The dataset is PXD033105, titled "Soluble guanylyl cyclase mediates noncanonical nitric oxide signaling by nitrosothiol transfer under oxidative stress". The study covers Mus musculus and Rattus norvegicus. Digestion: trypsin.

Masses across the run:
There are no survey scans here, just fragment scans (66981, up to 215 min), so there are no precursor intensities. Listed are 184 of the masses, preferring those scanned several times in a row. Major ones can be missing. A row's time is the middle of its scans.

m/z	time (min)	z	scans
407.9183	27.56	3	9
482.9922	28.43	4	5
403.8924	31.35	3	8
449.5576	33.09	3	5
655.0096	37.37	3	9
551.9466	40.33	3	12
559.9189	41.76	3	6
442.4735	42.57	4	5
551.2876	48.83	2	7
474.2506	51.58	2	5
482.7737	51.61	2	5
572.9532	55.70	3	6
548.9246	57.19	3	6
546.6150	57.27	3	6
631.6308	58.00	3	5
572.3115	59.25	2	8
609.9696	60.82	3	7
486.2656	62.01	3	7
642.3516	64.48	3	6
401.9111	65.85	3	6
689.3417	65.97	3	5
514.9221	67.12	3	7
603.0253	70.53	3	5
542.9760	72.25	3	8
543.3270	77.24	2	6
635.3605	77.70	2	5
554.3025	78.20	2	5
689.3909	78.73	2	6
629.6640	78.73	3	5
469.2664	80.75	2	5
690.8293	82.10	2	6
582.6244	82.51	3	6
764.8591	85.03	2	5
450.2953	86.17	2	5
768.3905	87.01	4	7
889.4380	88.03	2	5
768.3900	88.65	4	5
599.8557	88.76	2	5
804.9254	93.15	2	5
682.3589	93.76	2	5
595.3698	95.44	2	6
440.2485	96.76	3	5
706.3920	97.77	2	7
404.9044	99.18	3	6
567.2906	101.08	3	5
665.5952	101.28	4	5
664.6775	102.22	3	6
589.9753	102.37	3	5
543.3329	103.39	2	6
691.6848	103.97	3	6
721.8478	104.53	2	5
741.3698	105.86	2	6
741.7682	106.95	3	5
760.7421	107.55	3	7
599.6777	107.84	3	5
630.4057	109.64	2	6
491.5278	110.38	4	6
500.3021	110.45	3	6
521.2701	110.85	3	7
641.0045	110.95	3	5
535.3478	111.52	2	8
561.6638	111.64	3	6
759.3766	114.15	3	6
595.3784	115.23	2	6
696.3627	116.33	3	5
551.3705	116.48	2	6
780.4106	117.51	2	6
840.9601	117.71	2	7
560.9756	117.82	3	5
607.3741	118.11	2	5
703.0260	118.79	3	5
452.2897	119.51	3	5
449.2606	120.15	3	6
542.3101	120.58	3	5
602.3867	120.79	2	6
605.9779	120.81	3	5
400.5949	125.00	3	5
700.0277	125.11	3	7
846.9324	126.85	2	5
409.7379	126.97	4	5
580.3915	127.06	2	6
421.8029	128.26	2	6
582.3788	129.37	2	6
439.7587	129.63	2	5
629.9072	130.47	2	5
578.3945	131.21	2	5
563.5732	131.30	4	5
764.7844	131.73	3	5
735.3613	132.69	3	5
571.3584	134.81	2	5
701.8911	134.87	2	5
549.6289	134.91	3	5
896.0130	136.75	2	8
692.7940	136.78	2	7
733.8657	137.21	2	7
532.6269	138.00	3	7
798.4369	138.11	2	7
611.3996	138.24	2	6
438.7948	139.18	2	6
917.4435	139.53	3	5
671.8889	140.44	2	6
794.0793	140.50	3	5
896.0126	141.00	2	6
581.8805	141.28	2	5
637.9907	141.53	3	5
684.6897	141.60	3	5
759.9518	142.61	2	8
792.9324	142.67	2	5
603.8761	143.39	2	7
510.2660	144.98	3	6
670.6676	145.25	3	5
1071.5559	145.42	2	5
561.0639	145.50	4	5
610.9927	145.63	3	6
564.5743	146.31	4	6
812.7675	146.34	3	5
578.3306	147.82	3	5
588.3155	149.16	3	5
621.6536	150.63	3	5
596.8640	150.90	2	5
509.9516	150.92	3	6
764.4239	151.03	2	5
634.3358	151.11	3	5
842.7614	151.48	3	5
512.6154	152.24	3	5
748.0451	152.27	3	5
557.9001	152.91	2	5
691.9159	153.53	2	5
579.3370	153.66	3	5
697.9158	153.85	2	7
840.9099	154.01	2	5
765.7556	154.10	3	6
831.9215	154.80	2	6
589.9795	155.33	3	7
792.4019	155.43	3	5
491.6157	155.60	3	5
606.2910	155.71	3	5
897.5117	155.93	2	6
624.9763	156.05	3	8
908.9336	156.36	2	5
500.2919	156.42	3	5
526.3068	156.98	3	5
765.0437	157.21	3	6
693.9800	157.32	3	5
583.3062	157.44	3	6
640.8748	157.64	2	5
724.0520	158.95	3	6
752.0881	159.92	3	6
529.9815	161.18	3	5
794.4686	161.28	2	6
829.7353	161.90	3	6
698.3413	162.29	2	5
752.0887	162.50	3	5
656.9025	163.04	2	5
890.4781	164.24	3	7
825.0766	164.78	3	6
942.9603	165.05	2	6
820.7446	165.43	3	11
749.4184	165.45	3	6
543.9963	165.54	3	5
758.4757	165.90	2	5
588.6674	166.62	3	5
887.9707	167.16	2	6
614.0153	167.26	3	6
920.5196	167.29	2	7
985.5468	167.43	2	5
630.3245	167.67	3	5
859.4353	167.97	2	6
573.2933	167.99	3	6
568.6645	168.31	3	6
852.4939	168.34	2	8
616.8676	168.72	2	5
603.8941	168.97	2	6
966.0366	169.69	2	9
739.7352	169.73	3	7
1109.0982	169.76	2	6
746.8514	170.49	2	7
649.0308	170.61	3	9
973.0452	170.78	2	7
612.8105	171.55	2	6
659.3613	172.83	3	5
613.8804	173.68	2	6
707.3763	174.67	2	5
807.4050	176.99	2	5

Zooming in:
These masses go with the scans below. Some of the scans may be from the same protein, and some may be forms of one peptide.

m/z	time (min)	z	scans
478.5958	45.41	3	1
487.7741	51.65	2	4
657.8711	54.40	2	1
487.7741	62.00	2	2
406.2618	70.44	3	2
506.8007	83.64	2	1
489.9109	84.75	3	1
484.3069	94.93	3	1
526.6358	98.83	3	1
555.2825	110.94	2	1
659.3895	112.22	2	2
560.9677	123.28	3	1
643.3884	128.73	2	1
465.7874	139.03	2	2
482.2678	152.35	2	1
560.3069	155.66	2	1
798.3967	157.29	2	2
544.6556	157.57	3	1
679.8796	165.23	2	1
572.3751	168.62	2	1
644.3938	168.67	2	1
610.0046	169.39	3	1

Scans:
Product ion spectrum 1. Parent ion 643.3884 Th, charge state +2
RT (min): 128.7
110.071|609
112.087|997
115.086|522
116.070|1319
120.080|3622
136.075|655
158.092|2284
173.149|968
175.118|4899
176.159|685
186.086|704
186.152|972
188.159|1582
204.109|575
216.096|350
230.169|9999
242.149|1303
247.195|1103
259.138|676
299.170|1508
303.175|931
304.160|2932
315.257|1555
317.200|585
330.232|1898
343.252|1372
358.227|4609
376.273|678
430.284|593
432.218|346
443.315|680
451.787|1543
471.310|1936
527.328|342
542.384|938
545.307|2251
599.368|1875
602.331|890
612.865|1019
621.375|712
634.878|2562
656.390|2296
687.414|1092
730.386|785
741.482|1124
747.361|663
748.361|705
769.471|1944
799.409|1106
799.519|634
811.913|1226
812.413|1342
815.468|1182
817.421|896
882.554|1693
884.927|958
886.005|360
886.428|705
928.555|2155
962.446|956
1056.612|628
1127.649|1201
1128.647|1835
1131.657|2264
Peaks accounted for: 175.118 is y1 +R, 687.414 is y6, 815.468 is y7 +Q, 928.555 is y8 +L, 358.227 is b1 +[TMT6plex]-Q, 471.310 is b2 +L, 599.368 is b3 +Q, 656.390 is b4 +G, 769.471 is b5 +L, 882.554 is b6 +L, 158.092 is y1-NH3, 259.138 is y2-NH3, 330.232 is a1, 443.315 is a2, 741.482 is a5, 634.878 is precursor-NH3(2+), 299.170 is int(LQG), 112.087 is imm R-NH3, 230.169 is intact tag
Interpretation: [TMT6plex]-QLQGLLQTR
ID confidence: very strong
Likely also present: [TMT6plex]-LSDGQSFSQSDLQAGR [z=3] - 303.175 is y3, 430.284 is b2, 545.307 is b3, 602.331 is b4, 730.386 is b5, 817.421 is b6

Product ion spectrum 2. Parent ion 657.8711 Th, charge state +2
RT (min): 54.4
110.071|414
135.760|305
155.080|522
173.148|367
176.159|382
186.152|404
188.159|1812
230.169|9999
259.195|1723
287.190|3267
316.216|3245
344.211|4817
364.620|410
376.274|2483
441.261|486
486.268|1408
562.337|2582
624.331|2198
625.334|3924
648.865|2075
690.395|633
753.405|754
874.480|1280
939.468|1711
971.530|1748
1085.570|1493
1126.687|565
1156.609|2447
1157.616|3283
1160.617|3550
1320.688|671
Peaks accounted for: 376.274 is y1 +K[TMT6plex], 562.337 is y3 +GE, 690.395 is y4 +Q, 874.480 is y6 +PS, 971.530 is y7 +P, 486.268 is y7(2+), 287.190 is b1 +[TMT6plex]-G, 344.211 is b2 +G, 441.261 is b3 +P, 753.405 is b6 +PSQ, 939.468 is b8 +GE, 259.195 is a1, 316.216 is a2, 648.865 is precursor-H2O(2+), 155.080 is int(GP), 230.169 is intact tag
Interpretation: [TMT6plex]-GGPPSQGEK[TMT6plex]
ID confidence: very strong

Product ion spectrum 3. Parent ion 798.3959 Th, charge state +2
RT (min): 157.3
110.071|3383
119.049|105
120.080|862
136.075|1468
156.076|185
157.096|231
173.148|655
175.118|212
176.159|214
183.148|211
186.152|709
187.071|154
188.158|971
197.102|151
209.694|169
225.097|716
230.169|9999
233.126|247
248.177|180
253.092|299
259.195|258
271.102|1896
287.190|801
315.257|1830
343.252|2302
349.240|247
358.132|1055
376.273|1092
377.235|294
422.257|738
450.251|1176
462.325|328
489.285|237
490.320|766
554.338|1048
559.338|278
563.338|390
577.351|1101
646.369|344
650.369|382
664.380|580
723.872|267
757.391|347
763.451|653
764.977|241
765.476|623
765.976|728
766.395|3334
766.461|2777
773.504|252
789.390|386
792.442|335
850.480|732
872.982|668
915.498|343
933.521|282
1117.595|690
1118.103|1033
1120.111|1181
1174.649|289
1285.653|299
Peaks accounted for: 271.102 is y2 +HD, 358.132 is y3 +S, 343.252 is b1 +[TMT6plex]-I, 490.320 is b2 +F, 577.351 is b3 +S, 664.380 is b4 +S, 763.451 is b5 +V, 850.480 is b6 +S, 253.092 is y2-H2O, 559.338 is b3-H2O, 646.369 is b4-H2O, 933.521 is b7-CH4SO, 315.257 is a1, 462.325 is a2, 766.395 is precursor-CH4SO(2+), 789.390 is precursor-H2O(2+), 110.071 is imm H, 120.080 is imm F, 230.169 is intact tag
Interpretation: [TMT6plex]-IFSSVSM[Oxidation]QLSHD
ID confidence: very strong

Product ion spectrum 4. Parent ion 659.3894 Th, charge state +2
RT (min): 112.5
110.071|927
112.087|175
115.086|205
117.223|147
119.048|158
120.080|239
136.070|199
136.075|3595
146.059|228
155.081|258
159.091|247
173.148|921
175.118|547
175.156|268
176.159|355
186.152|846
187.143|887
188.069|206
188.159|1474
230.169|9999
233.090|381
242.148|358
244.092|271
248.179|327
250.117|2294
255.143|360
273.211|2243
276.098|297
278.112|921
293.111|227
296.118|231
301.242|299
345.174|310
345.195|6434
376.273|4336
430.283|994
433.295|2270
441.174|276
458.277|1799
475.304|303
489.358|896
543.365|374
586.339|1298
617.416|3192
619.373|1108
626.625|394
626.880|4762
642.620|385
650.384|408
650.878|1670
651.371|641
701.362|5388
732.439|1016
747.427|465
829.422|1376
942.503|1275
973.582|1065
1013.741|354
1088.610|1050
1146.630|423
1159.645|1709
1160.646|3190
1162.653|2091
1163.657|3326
Peaks accounted for: 376.273 is y1 +K[TMT6plex], 489.358 is y2 +L, 617.416 is y3 +Q, 732.439 is y4 +D, 973.582 is y6 +LQ, 345.195 is b1 +[TMT6plex]-D, 458.277 is b2 +L, 586.339 is b3 +Q, 701.362 is b4 +D, 829.422 is b5 +Q, 942.503 is b6 +L, 430.283 is a2, 650.384 is precursor-H2O(2+), 650.878 is precursor-NH3(2+), 230.169 is intact tag
Interpretation: [TMT6plex]-DLQDQLK[TMT6plex]
ID confidence: very strong

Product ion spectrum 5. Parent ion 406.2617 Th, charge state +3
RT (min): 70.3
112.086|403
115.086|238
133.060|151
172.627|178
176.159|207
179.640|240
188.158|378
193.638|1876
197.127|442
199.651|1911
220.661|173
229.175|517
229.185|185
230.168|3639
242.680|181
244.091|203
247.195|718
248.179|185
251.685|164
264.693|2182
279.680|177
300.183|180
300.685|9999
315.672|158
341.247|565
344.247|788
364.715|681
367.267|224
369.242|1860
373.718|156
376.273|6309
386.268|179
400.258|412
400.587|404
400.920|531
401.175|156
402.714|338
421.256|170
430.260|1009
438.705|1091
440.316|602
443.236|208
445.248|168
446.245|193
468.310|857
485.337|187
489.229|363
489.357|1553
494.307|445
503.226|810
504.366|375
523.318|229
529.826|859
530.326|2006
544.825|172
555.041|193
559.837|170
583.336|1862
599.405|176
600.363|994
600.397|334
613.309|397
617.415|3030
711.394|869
Peaks accounted for: -
Interpretation: unidentified

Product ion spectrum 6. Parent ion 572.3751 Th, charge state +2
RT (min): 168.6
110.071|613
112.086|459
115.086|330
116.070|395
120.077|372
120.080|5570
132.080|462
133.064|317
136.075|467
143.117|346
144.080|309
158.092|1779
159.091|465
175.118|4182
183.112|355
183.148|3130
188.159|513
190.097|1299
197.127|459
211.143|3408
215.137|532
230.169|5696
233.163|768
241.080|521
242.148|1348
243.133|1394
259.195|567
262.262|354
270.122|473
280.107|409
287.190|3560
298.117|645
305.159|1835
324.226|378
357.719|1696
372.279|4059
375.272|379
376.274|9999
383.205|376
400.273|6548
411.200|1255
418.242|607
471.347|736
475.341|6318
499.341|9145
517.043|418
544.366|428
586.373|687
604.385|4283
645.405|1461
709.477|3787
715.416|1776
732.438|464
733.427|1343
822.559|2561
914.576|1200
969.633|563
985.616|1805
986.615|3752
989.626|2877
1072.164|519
Peaks accounted for: 175.118 is y1 +R, 645.405 is y5, 287.190 is b1 +[TMT6plex]-G, 400.273 is b2 +L, 499.341 is b3 +V, 709.477 is b5 +PI, 822.559 is b6 +L, 969.633 is b7 +F, 158.092 is y1-NH3, 305.159 is y2-NH3, 418.242 is y3-NH3, 259.195 is a1, 372.279 is a2, 471.347 is a3, 183.148 is int(PI-CO), 197.127 is int(VP), 211.143 is int(PI), 324.226 is int(PIL), 112.086 is imm R-NH3, 120.080 is imm F, 230.169 is intact tag
Interpretation: [TMT6plex]-GLVPILFR
ID confidence: very strong

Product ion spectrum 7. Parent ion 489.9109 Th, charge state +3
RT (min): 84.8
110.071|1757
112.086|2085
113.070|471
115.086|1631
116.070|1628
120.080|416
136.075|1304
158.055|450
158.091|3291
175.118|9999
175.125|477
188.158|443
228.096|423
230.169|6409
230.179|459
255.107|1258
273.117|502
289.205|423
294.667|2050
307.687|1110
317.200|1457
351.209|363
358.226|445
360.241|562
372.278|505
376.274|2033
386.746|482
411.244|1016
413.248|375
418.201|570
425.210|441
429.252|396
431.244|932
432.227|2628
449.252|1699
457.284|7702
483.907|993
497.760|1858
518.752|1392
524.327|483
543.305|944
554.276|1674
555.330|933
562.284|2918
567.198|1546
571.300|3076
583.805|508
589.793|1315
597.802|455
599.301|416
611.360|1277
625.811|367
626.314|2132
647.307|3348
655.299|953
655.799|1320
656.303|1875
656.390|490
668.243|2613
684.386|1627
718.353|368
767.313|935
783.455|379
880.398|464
Peaks accounted for: 175.118 is y1 +R, 418.201 is y4 +GAD, 567.198 is y5 +C[Methylthio], 668.243 is y6 +T, 767.313 is y7 +V, 880.398 is y8 +I, 518.752 is y9(2+) +R, 317.200 is b1 +[TMT6plex]-S, 432.227 is b2 +D, 294.667 is b3(2+) +R, 351.209 is b4(2+) +I, 554.276 is b8(2+), 589.793 is b9(2+) +A, 647.307 is b10(2+) +D, 158.091 is y1-NH3, 273.117 is y2-NH3, 571.300 is b3-NH3, 684.386 is b4-NH3, 783.455 is b5-NH3, 289.205 is a1, 483.907 is precursor-H2O(3+), 112.086 is imm R-NH3, 230.169 is intact tag
Interpretation: [TMT6plex]-SDRIVTC[Methylthio]GADR
ID confidence: very strong

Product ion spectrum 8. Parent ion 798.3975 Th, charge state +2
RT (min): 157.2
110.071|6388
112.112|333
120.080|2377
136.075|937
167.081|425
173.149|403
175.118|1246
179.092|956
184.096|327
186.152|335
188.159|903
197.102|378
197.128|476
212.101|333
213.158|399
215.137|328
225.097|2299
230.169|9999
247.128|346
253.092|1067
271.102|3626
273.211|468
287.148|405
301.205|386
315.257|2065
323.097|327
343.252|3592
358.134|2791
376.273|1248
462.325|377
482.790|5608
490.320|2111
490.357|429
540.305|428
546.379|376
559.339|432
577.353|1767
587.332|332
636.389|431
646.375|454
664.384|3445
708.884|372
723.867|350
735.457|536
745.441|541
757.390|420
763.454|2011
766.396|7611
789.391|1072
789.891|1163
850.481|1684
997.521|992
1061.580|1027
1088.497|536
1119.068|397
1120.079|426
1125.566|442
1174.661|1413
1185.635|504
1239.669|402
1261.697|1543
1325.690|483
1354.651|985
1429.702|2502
The same precursor as scan 3 and at about the same time. The peaks in common include that scan's b1, b2, b3, b4, b5, b6, y2 and y3.
Peaks accounted for: 271.102 is y2 +HD, 358.134 is y3 +S, 343.252 is b1 +[TMT6plex]-I, 490.320 is b2 +F, 577.353 is b3 +S, 664.384 is b4 +S, 763.454 is b5 +V, 850.481 is b6 +S, 997.521 is b7 +M[Oxidation], 1125.566 is b8 +Q, 1325.690 is b10 +LS, 253.092 is y2-H2O, 559.339 is b3-H2O, 646.375 is b4-H2O, 745.441 is b5-H2O, 1061.580 is b8-CH4SO, 1174.661 is b9-CH4SO, 1261.697 is b10-CH4SO, 315.257 is a1, 462.325 is a2, 636.389 is a4, 735.457 is a5, 766.396 is precursor-CH4SO(2+), 789.391 is precursor-H2O(2+), 197.102 is int(SH-CO), 225.097 is int(SH), 110.071 is imm H, 120.080 is imm F, 230.169 is intact tag, 789.891 is precursor-H2O(2+) isotope
Interpretation: [TMT6plex]-IFSSVSM[Oxidation]QLSHD
ID confidence: very strong

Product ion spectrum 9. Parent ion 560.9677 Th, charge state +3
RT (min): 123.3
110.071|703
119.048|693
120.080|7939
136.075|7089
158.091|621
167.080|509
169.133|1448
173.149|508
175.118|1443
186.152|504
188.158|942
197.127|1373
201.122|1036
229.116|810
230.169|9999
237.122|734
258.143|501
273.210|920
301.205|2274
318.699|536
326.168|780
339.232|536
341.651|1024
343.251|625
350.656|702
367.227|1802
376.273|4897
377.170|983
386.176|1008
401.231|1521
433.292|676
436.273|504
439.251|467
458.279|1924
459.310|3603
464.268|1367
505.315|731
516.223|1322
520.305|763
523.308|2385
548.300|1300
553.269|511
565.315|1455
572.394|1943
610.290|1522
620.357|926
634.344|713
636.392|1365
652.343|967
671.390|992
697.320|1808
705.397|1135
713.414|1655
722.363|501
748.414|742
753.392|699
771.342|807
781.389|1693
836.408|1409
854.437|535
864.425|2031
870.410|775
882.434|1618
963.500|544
Peaks accounted for: 376.273 is y1 +K[TMT6plex], 523.308 is y2 +M[Oxidation], 636.392 is y3 +L, 318.699 is y3(2+), 301.205 is b1 +[TMT6plex]-A, 464.268 is b2 +Y, 565.315 is b3 +T, 652.343 is b4 +S, 781.389 is b5 +E, 882.434 is b6 +T, 459.310 is y2-CH4SO, 572.394 is y3-CH4SO, 864.425 is b6-H2O, 273.210 is a1, 436.273 is a2, 753.392 is a5, 854.437 is a6, 136.075 is imm Y, 230.169 is intact tag
Interpretation: [TMT6plex]-AYTSETYLM[Oxidation]K[TMT6plex]
ID confidence: very strong

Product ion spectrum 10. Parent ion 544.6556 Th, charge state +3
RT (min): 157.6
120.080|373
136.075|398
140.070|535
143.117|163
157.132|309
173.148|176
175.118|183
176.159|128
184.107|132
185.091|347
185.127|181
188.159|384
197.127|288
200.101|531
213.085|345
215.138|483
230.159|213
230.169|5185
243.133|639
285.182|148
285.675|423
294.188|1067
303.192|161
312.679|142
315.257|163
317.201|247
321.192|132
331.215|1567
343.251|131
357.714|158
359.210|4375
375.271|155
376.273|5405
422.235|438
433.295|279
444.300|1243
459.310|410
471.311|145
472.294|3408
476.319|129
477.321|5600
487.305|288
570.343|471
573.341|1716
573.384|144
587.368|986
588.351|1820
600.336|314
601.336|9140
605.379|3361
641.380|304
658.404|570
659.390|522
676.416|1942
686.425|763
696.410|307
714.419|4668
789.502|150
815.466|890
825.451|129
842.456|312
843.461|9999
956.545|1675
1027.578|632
Peaks accounted for: 376.273 is y1 +K[TMT6plex], 477.321 is y2 +T, 605.379 is y3 +Q, 303.192 is y3(2+), 676.416 is y4 +A, 789.502 is y5 +L, 359.210 is b1 +[TMT6plex]-E, 472.294 is b2 +L, 601.336 is b3 +E, 714.419 is b4 +L, 843.461 is b5 +E, 956.545 is b6 +L, 1027.578 is b7 +A, 459.310 is y2-H2O, 230.159 is y2-H2O(2+), 587.368 is y3-H2O, 588.351 is y3-NH3, 294.188 is y3-H2O(2+), 658.404 is y4-H2O, 659.390 is y4-NH3, 696.410 is b4-H2O, 825.451 is b5-H2O, 331.215 is a1, 444.300 is a2, 573.341 is a3, 686.425 is a4, 815.466 is a5, 157.132 is int(LA-CO), 185.127 is int(LA), 200.101 is int(AQ), 215.138 is int(LE-CO), 243.133 is int(LE), 230.169 is intact tag
Interpretation: [TMT6plex]-ELELELAQTK[TMT6plex]
ID confidence: very strong

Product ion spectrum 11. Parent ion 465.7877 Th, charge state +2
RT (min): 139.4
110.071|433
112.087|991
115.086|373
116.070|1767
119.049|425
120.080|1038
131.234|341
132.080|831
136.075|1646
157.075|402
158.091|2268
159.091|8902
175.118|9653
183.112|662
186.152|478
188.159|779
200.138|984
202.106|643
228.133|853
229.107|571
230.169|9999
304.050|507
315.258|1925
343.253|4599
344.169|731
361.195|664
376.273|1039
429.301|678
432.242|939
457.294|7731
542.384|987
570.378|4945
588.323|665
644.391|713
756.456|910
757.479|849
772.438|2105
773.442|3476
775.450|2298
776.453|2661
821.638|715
Peaks accounted for: -
Interpretation: none found

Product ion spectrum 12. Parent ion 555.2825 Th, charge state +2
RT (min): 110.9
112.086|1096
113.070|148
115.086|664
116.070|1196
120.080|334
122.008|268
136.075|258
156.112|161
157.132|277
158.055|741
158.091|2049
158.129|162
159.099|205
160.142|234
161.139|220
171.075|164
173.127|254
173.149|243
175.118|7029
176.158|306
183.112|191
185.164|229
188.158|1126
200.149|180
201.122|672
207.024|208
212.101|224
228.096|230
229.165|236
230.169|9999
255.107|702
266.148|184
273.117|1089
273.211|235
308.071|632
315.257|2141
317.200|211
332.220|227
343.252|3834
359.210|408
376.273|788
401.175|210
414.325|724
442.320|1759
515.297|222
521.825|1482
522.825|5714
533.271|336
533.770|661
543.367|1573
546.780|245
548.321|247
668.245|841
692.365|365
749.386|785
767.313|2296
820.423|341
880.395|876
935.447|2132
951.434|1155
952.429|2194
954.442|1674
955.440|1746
Compared with scan 7, the neutral mass is about 358.16 Da lighter. Recurring here: scan 7's y1, y6 and y7.
Peaks accounted for: 175.118 is y1 +R, 668.245 is y6, 767.313 is y7 +V, 343.252 is b1 +[TMT6plex]-I, 442.320 is b2 +V, 543.367 is b3 +T, 692.365 is b4 +C[Methylthio], 749.386 is b5 +G, 820.423 is b6 +A, 935.447 is b7 +D, 158.091 is y1-NH3, 273.117 is y2-NH3, 401.175 is y4-NH3, 315.257 is a1, 414.325 is a2, 173.127 is int(VT-CO), 183.112 is int(VT-H2O), 201.122 is int(VT), 207.024 is int(C[Methylthio]G), 308.071 is int(TC[Methylthio]G), 112.086 is imm R-NH3, 230.169 is intact tag
Interpretation: [TMT6plex]-IVTC[Methylthio]GADR
ID confidence: very strong

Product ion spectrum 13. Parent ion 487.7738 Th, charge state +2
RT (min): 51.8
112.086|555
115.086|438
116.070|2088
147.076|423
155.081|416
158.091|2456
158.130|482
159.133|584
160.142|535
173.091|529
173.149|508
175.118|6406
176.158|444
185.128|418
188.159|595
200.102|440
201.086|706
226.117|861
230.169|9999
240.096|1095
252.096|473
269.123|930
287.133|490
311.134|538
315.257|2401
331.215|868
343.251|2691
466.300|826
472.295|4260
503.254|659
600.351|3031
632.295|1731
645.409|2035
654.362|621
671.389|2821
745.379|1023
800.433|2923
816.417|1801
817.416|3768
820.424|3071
Peaks accounted for: -
Interpretation: no confident match

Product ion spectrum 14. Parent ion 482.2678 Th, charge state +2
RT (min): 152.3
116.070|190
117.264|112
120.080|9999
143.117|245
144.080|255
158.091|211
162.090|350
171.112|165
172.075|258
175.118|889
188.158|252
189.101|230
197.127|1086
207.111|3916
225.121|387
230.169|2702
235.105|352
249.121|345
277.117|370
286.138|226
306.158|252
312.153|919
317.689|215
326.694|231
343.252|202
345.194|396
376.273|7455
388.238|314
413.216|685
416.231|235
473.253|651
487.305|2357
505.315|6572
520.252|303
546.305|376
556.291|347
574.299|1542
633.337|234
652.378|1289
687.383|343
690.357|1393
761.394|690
Peaks accounted for: -
Interpretation: no reliable match

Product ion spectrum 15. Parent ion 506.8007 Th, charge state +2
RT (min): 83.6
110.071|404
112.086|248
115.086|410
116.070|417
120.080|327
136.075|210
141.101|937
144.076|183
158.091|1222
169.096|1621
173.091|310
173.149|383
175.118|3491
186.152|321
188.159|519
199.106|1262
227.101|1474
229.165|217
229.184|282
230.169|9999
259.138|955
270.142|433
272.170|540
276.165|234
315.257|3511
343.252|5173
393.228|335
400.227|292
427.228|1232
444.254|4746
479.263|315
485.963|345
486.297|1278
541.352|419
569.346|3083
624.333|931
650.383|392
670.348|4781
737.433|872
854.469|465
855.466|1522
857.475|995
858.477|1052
Peaks accounted for: 175.118 is y1 +R, 276.165 is y2 +T, 444.254 is y4 +PA, 670.348 is y6 +PE, 343.252 is b1 +[TMT6plex]-L, 569.346 is b3 +PE, 737.433 is b5 +PA, 158.091 is y1-NH3, 259.138 is y2-NH3, 427.228 is y4-NH3, 315.257 is a1, 541.352 is a3, 141.101 is int(PA-CO), 169.096 is int(PA), 173.091 is int(AT), 199.106 is int(PE-CO), 227.101 is int(PE), 270.142 is int(PAT), 112.086 is imm R-NH3, 230.169 is intact tag
Interpretation: [TMT6plex]-LPEPATR
ID confidence: moderate

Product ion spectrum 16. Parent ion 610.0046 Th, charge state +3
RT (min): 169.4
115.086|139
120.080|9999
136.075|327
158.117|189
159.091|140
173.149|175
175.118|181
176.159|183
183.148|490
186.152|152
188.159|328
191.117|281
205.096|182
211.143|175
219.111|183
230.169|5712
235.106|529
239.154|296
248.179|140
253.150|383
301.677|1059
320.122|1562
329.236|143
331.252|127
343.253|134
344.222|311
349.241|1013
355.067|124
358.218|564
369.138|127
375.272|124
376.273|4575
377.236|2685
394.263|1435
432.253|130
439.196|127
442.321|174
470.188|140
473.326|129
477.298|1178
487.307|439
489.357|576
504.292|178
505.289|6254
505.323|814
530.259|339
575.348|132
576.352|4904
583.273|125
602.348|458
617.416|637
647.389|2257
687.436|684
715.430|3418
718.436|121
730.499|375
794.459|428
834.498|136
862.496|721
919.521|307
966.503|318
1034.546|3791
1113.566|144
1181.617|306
Peaks accounted for: 376.273 is y1 +K[TMT6plex], 576.352 is y3 +AE, 647.389 is y4 +A, 794.459 is y5 +F, 966.503 is y7 +GD, 1113.566 is y8 +F, 377.236 is b1 +[TMT6plex]-F, 505.289 is b2 +Q, 602.348 is b3 +P, 715.430 is b4 +L, 862.496 is b5 +F, 919.521 is b6 +G, 1034.546 is b7 +D, 1181.617 is b8 +F, 487.307 is y2-H2O, 349.241 is a1, 477.298 is a2, 687.436 is a4, 834.498 is a5, 183.148 is int(PL-CO), 191.117 is int(FA-CO), 205.096 is int(FG), 211.143 is int(PL), 219.111 is int(FA), 320.122 is int(FGD), 530.259 is int(PLFGD), 120.080 is imm F, 230.169 is intact tag
Interpretation: [TMT6plex]-FQPLFGDFAAEK[TMT6plex]
ID confidence: very strong

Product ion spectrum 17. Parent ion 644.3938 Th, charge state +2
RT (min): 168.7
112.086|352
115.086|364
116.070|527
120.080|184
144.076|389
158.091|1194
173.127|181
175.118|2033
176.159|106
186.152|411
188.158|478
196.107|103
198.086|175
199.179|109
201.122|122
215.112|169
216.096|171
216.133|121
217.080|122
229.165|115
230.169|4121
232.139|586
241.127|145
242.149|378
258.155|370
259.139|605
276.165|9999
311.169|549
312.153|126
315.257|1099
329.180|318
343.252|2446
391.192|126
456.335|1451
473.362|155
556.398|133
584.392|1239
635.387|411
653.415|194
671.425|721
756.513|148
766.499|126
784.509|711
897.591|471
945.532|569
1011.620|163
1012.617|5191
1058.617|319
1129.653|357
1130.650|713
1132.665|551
Peaks accounted for: 175.118 is y1 +R, 276.165 is y2 +T, 391.192 is y3 +D, 945.532 is y8, 343.252 is b1 +[TMT6plex]-L, 456.335 is b2 +L, 584.392 is b3 +Q, 671.425 is b4 +S, 784.509 is b5 +L, 897.591 is b6 +L, 1012.617 is b7 +D, 158.091 is y1-NH3, 258.155 is y2-H2O, 259.139 is y2-NH3, 653.415 is b4-H2O, 766.499 is b5-H2O, 315.257 is a1, 556.398 is a3, 756.513 is a5, 635.387 is precursor-H2O(2+), 173.127 is int(SL-CO), 198.086 is int(QS-H2O), 201.122 is int(SL), 216.096 is int(QS), 217.080 is int(DT), 242.149 is int(LQ), 311.169 is int(LQS-H2O), 329.180 is int(LQS), 112.086 is imm R-NH3, 230.169 is intact tag
Interpretation: [TMT6plex]-LLQSLLDTR
ID confidence: very strong

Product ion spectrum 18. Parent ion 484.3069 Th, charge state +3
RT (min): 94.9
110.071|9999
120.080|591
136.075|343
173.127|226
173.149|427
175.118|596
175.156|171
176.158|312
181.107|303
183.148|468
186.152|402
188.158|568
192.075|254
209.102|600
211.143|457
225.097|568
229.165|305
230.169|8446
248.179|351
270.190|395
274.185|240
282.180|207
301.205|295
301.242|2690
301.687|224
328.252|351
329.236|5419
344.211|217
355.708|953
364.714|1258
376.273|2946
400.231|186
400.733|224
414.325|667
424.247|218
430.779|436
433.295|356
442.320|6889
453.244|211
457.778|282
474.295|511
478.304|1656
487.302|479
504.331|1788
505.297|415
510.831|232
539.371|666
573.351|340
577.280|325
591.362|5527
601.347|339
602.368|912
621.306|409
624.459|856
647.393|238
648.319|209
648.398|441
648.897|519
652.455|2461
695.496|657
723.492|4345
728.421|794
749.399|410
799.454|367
Peaks accounted for: 376.273 is y1 +K[TMT6plex], 504.331 is y2 +Q, 591.362 is y3 +S, 728.421 is y4 +H, 364.714 is y4(2+), 799.454 is y5 +A, 400.231 is y5(2+), 505.297 is y7(2+) +PL, 329.236 is b1 +[TMT6plex]-V, 442.320 is b2 +L, 539.371 is b3 +P, 652.455 is b4 +L, 723.492 is b5 +A, 430.779 is b6(2+) +H, 474.295 is b7(2+) +S, 487.302 is y2-NH3, 573.351 is y3-H2O, 355.708 is y4-H2O(2+), 301.242 is a1, 414.325 is a2, 624.459 is a4, 695.496 is a5, 478.304 is precursor-H2O(3+), 181.107 is int(AH-CO), 183.148 is int(LP-CO), 209.102 is int(AH), 211.143 is int(LP), 225.097 is int(HS), 282.180 is int(PLA), 110.071 is imm H, 230.169 is intact tag
Interpretation: [TMT6plex]-VLPLAHSQK[TMT6plex]
ID confidence: very strong

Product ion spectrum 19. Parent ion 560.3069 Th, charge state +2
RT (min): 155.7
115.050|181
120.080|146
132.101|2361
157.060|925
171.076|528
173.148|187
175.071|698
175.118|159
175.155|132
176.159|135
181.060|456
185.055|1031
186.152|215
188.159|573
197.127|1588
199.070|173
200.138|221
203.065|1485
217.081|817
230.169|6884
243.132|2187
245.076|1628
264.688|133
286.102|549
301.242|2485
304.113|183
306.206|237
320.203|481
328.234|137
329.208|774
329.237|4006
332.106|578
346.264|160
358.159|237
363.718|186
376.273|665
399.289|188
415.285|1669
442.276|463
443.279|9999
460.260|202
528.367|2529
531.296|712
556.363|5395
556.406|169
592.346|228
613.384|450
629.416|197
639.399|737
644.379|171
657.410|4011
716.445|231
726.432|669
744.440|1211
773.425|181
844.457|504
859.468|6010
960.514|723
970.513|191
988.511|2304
Peaks accounted for: 132.101 is y1 +L, 329.237 is b1 +[TMT6plex]-V, 443.279 is b2 +N, 556.363 is b3 +I, 657.410 is b4 +T, 744.440 is b5 +S, 859.468 is b6 +D, 988.511 is b7 +E, 243.132 is y2-H2O, 358.159 is y3-H2O, 639.399 is b4-H2O, 726.432 is b5-H2O, 301.242 is a1, 415.285 is a2, 528.367 is a3, 629.416 is a4, 716.445 is a5, 960.514 is a7, 175.071 is int(SD-CO), 185.055 is int(SD-H2O), 203.065 is int(SD), 217.081 is int(DE-CO), 245.076 is int(DE), 286.102 is int(TSD-H2O), 304.113 is int(TSD), 332.106 is int(SDE), 230.169 is intact tag
Interpretation: [TMT6plex]-VNITSDEL
ID confidence: very strong

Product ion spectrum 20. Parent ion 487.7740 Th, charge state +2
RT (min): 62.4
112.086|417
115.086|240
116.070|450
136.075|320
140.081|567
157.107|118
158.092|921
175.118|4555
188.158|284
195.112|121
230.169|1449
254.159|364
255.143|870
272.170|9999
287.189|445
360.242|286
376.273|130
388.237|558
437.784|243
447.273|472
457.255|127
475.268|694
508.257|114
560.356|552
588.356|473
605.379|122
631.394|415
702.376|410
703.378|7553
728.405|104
Peaks accounted for: 175.118 is y1 +R, 272.170 is y2 +P, 287.189 is b1 +[TMT6plex]-G, 388.237 is b2 +T, 475.268 is b3 +S, 588.356 is b4 +L, 703.378 is b5 +D, 157.107 is y1-H2O, 158.092 is y1-NH3, 254.159 is y2-H2O, 255.143 is y2-NH3, 457.255 is b3-H2O, 360.242 is a2, 447.273 is a3, 560.356 is a4, 112.086 is imm R-NH3, 230.169 is intact tag
Interpretation: [TMT6plex]-GTSLDPR
ID confidence: very strong

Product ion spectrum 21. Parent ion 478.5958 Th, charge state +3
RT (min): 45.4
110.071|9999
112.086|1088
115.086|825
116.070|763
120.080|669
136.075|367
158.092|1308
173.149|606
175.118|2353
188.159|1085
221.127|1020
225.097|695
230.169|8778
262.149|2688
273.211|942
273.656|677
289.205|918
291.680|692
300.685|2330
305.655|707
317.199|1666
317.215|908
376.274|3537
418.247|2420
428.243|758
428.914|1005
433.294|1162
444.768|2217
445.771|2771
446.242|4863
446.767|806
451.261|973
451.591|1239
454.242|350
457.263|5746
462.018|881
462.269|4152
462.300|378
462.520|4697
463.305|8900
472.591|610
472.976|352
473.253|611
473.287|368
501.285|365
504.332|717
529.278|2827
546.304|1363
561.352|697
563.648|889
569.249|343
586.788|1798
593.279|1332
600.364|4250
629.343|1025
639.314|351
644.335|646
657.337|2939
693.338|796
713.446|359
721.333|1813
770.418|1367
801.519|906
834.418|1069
Peaks accounted for: 376.274 is y1 +K[TMT6plex], 463.305 is y2 +S, 600.364 is y3 +H, 300.685 is y3(2+), 713.446 is y4 +I, 317.199 is b1 +[TMT6plex]-S, 446.242 is b2 +E, 593.279 is b3 +M[Oxidation], 721.333 is b4 +Q, 834.418 is b5 +I, 291.680 is y3-H2O(2+), 529.278 is b3-CH4SO, 657.337 is b4-CH4SO, 770.418 is b5-CH4SO, 289.205 is a1, 418.247 is a2, 693.338 is a4, 457.263 is precursor-CH4SO(3+), 472.591 is precursor-H2O(3+), 110.071 is imm H, 230.169 is intact tag
Interpretation: [TMT6plex]-SEM[Oxidation]QIHSK[TMT6plex]
ID confidence: very strong

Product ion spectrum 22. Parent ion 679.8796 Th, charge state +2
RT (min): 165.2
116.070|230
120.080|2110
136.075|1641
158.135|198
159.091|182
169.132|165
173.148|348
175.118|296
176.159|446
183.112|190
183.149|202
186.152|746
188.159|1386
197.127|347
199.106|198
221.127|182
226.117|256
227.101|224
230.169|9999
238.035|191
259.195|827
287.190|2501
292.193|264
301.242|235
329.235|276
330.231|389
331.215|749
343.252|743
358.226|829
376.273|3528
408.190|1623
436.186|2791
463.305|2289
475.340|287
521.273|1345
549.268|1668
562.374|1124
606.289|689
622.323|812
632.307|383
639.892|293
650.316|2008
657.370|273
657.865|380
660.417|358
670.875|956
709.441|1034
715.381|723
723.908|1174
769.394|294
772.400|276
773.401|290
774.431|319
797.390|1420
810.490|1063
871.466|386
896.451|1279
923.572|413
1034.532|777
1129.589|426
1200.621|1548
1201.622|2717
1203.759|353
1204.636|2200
Peaks accounted for: 376.273 is y1 +K[TMT6plex], 463.305 is y2 +S, 562.374 is y3 +V, 709.441 is y4 +F, 810.490 is y5 +T, 923.572 is y6 +L, 287.190 is b1 +[TMT6plex]-G, 436.186 is b2 +C[Methylthio], 549.268 is b3 +L, 650.316 is b4 +T, 797.390 is b5 +F, 896.451 is b6 +V, 632.307 is b4-H2O, 259.195 is a1, 408.190 is a2, 521.273 is a3, 622.323 is a4, 769.394 is a5, 670.875 is precursor-H2O(2+), 120.080 is imm F, 230.169 is intact tag
Interpretation: [TMT6plex]-GC[Methylthio]LTFVSK[TMT6plex]
ID confidence: very strong

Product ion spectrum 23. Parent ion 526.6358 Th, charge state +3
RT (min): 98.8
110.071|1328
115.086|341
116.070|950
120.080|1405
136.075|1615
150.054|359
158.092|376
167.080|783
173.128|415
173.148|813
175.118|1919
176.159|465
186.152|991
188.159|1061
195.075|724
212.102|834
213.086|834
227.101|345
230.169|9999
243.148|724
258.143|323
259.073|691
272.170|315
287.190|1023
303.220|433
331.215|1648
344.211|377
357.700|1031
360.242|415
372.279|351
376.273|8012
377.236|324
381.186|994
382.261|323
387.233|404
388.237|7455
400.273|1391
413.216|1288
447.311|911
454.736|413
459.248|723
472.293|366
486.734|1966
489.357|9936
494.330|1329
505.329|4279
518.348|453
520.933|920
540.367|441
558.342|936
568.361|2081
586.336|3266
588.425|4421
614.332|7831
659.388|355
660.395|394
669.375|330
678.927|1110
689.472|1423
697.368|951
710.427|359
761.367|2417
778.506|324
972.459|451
Peaks accounted for: 376.273 is y1 +K[TMT6plex], 489.357 is y2 +L, 588.425 is y3 +V, 689.472 is y4 +T, 331.215 is b1 +[TMT6plex]-T, 388.237 is b2 +G, 614.332 is b4 +PE, 761.367 is b5 +M[Oxidation], 697.368 is b5-CH4SO, 972.459 is b7-H2O, 303.220 is a1, 360.242 is a2, 586.336 is a4, 227.101 is int(PE), 230.169 is intact tag
Interpretation: [TMT6plex]-TGPEM[Oxidation]QTVLK[TMT6plex]
ID confidence: very strong

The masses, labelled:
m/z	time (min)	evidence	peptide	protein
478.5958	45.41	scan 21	[TMT6plex]-SEM[Oxidation]QIHSK[TMT6plex]	Znf384
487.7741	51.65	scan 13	unknown	-
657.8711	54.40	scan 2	[TMT6plex]-GGPPSQGEK[TMT6plex]	Rrs1
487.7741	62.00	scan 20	[TMT6plex]-GTSLDPR	Flii
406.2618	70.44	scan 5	unknown	-
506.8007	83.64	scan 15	[TMT6plex]-LPEPATR (uncertain)	Rrs1, if the peptide is right
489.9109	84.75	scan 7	[TMT6plex]-SDRIVTC[Methylthio]GADR	Arpc1a
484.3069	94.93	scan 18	[TMT6plex]-VLPLAHSQK[TMT6plex]	Minpp1
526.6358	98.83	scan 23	[TMT6plex]-TGPEM[Oxidation]QTVLK[TMT6plex]	Minpp1
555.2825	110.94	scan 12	[TMT6plex]-IVTC[Methylthio]GADR	Arpc1a
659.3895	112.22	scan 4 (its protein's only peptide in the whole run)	[TMT6plex]-DLQDQLK[TMT6plex]	Traf3ip3 (or a close relative) (rests on one peptide)
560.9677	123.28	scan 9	[TMT6plex]-AYTSETYLM[Oxidation]K[TMT6plex]	Znf384
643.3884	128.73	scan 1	[TMT6plex]-QLQGLLQTR	Minpp1
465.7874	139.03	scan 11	unknown	-
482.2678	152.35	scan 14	unknown	-
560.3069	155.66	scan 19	[TMT6plex]-VNITSDEL	Minpp1
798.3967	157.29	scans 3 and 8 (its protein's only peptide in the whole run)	[TMT6plex]-IFSSVSM[Oxidation]QLSHD	Cav2 (rests on one peptide)
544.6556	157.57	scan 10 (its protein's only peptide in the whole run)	[TMT6plex]-ELELELAQTK[TMT6plex]	Rabgap1 (rests on one peptide)
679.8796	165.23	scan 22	[TMT6plex]-GC[Methylthio]LTFVSK[TMT6plex]	Arpc1a
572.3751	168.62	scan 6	[TMT6plex]-GLVPILFR	Slc25a51
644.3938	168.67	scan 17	[TMT6plex]-LLQSLLDTR	Flii
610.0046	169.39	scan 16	[TMT6plex]-FQPLFGDFAAEK[TMT6plex]	Rrs1

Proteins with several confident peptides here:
- Scans 1, 18, 19 and 23: 4 peptides of Multiple inositol polyphosphate phosphatase 1 (Minpp1, O35217, Rattus norvegicus). These scans cover residues 104-112, 248-257, 436-444 and 474-481 of its 481 residues.
- Scans 2 and 16: 2 peptides of Ribosome biogenesis regulatory protein homolog (Rrs1, A1A5P2, Rattus norvegicus). These scans cover residues 254-265 and 325-333 of its 365 residues. Scan 15 may belong here too.
- Scans 7, 12 and 22: 3 peptides of Actin-related protein 2/3 complex subunit 1A (Arpc1a, Q99PD4, Rattus norvegicus). These scans cover residues 64-74 and 278-285 of its 370 residues.
- Scans 9 and 21: 2 peptides of Zinc finger protein 384 (Znf384, Q9EQJ4, Rattus norvegicus). These scans cover residues 242-249 and 442-451 of its 579 residues.
- Scans 17 and 20: 2 peptides of Protein flightless-1 homolog (Flii, Q5RKI5, Rattus norvegicus). These scans cover residues 639-645 and 765-773 of its 1270 residues.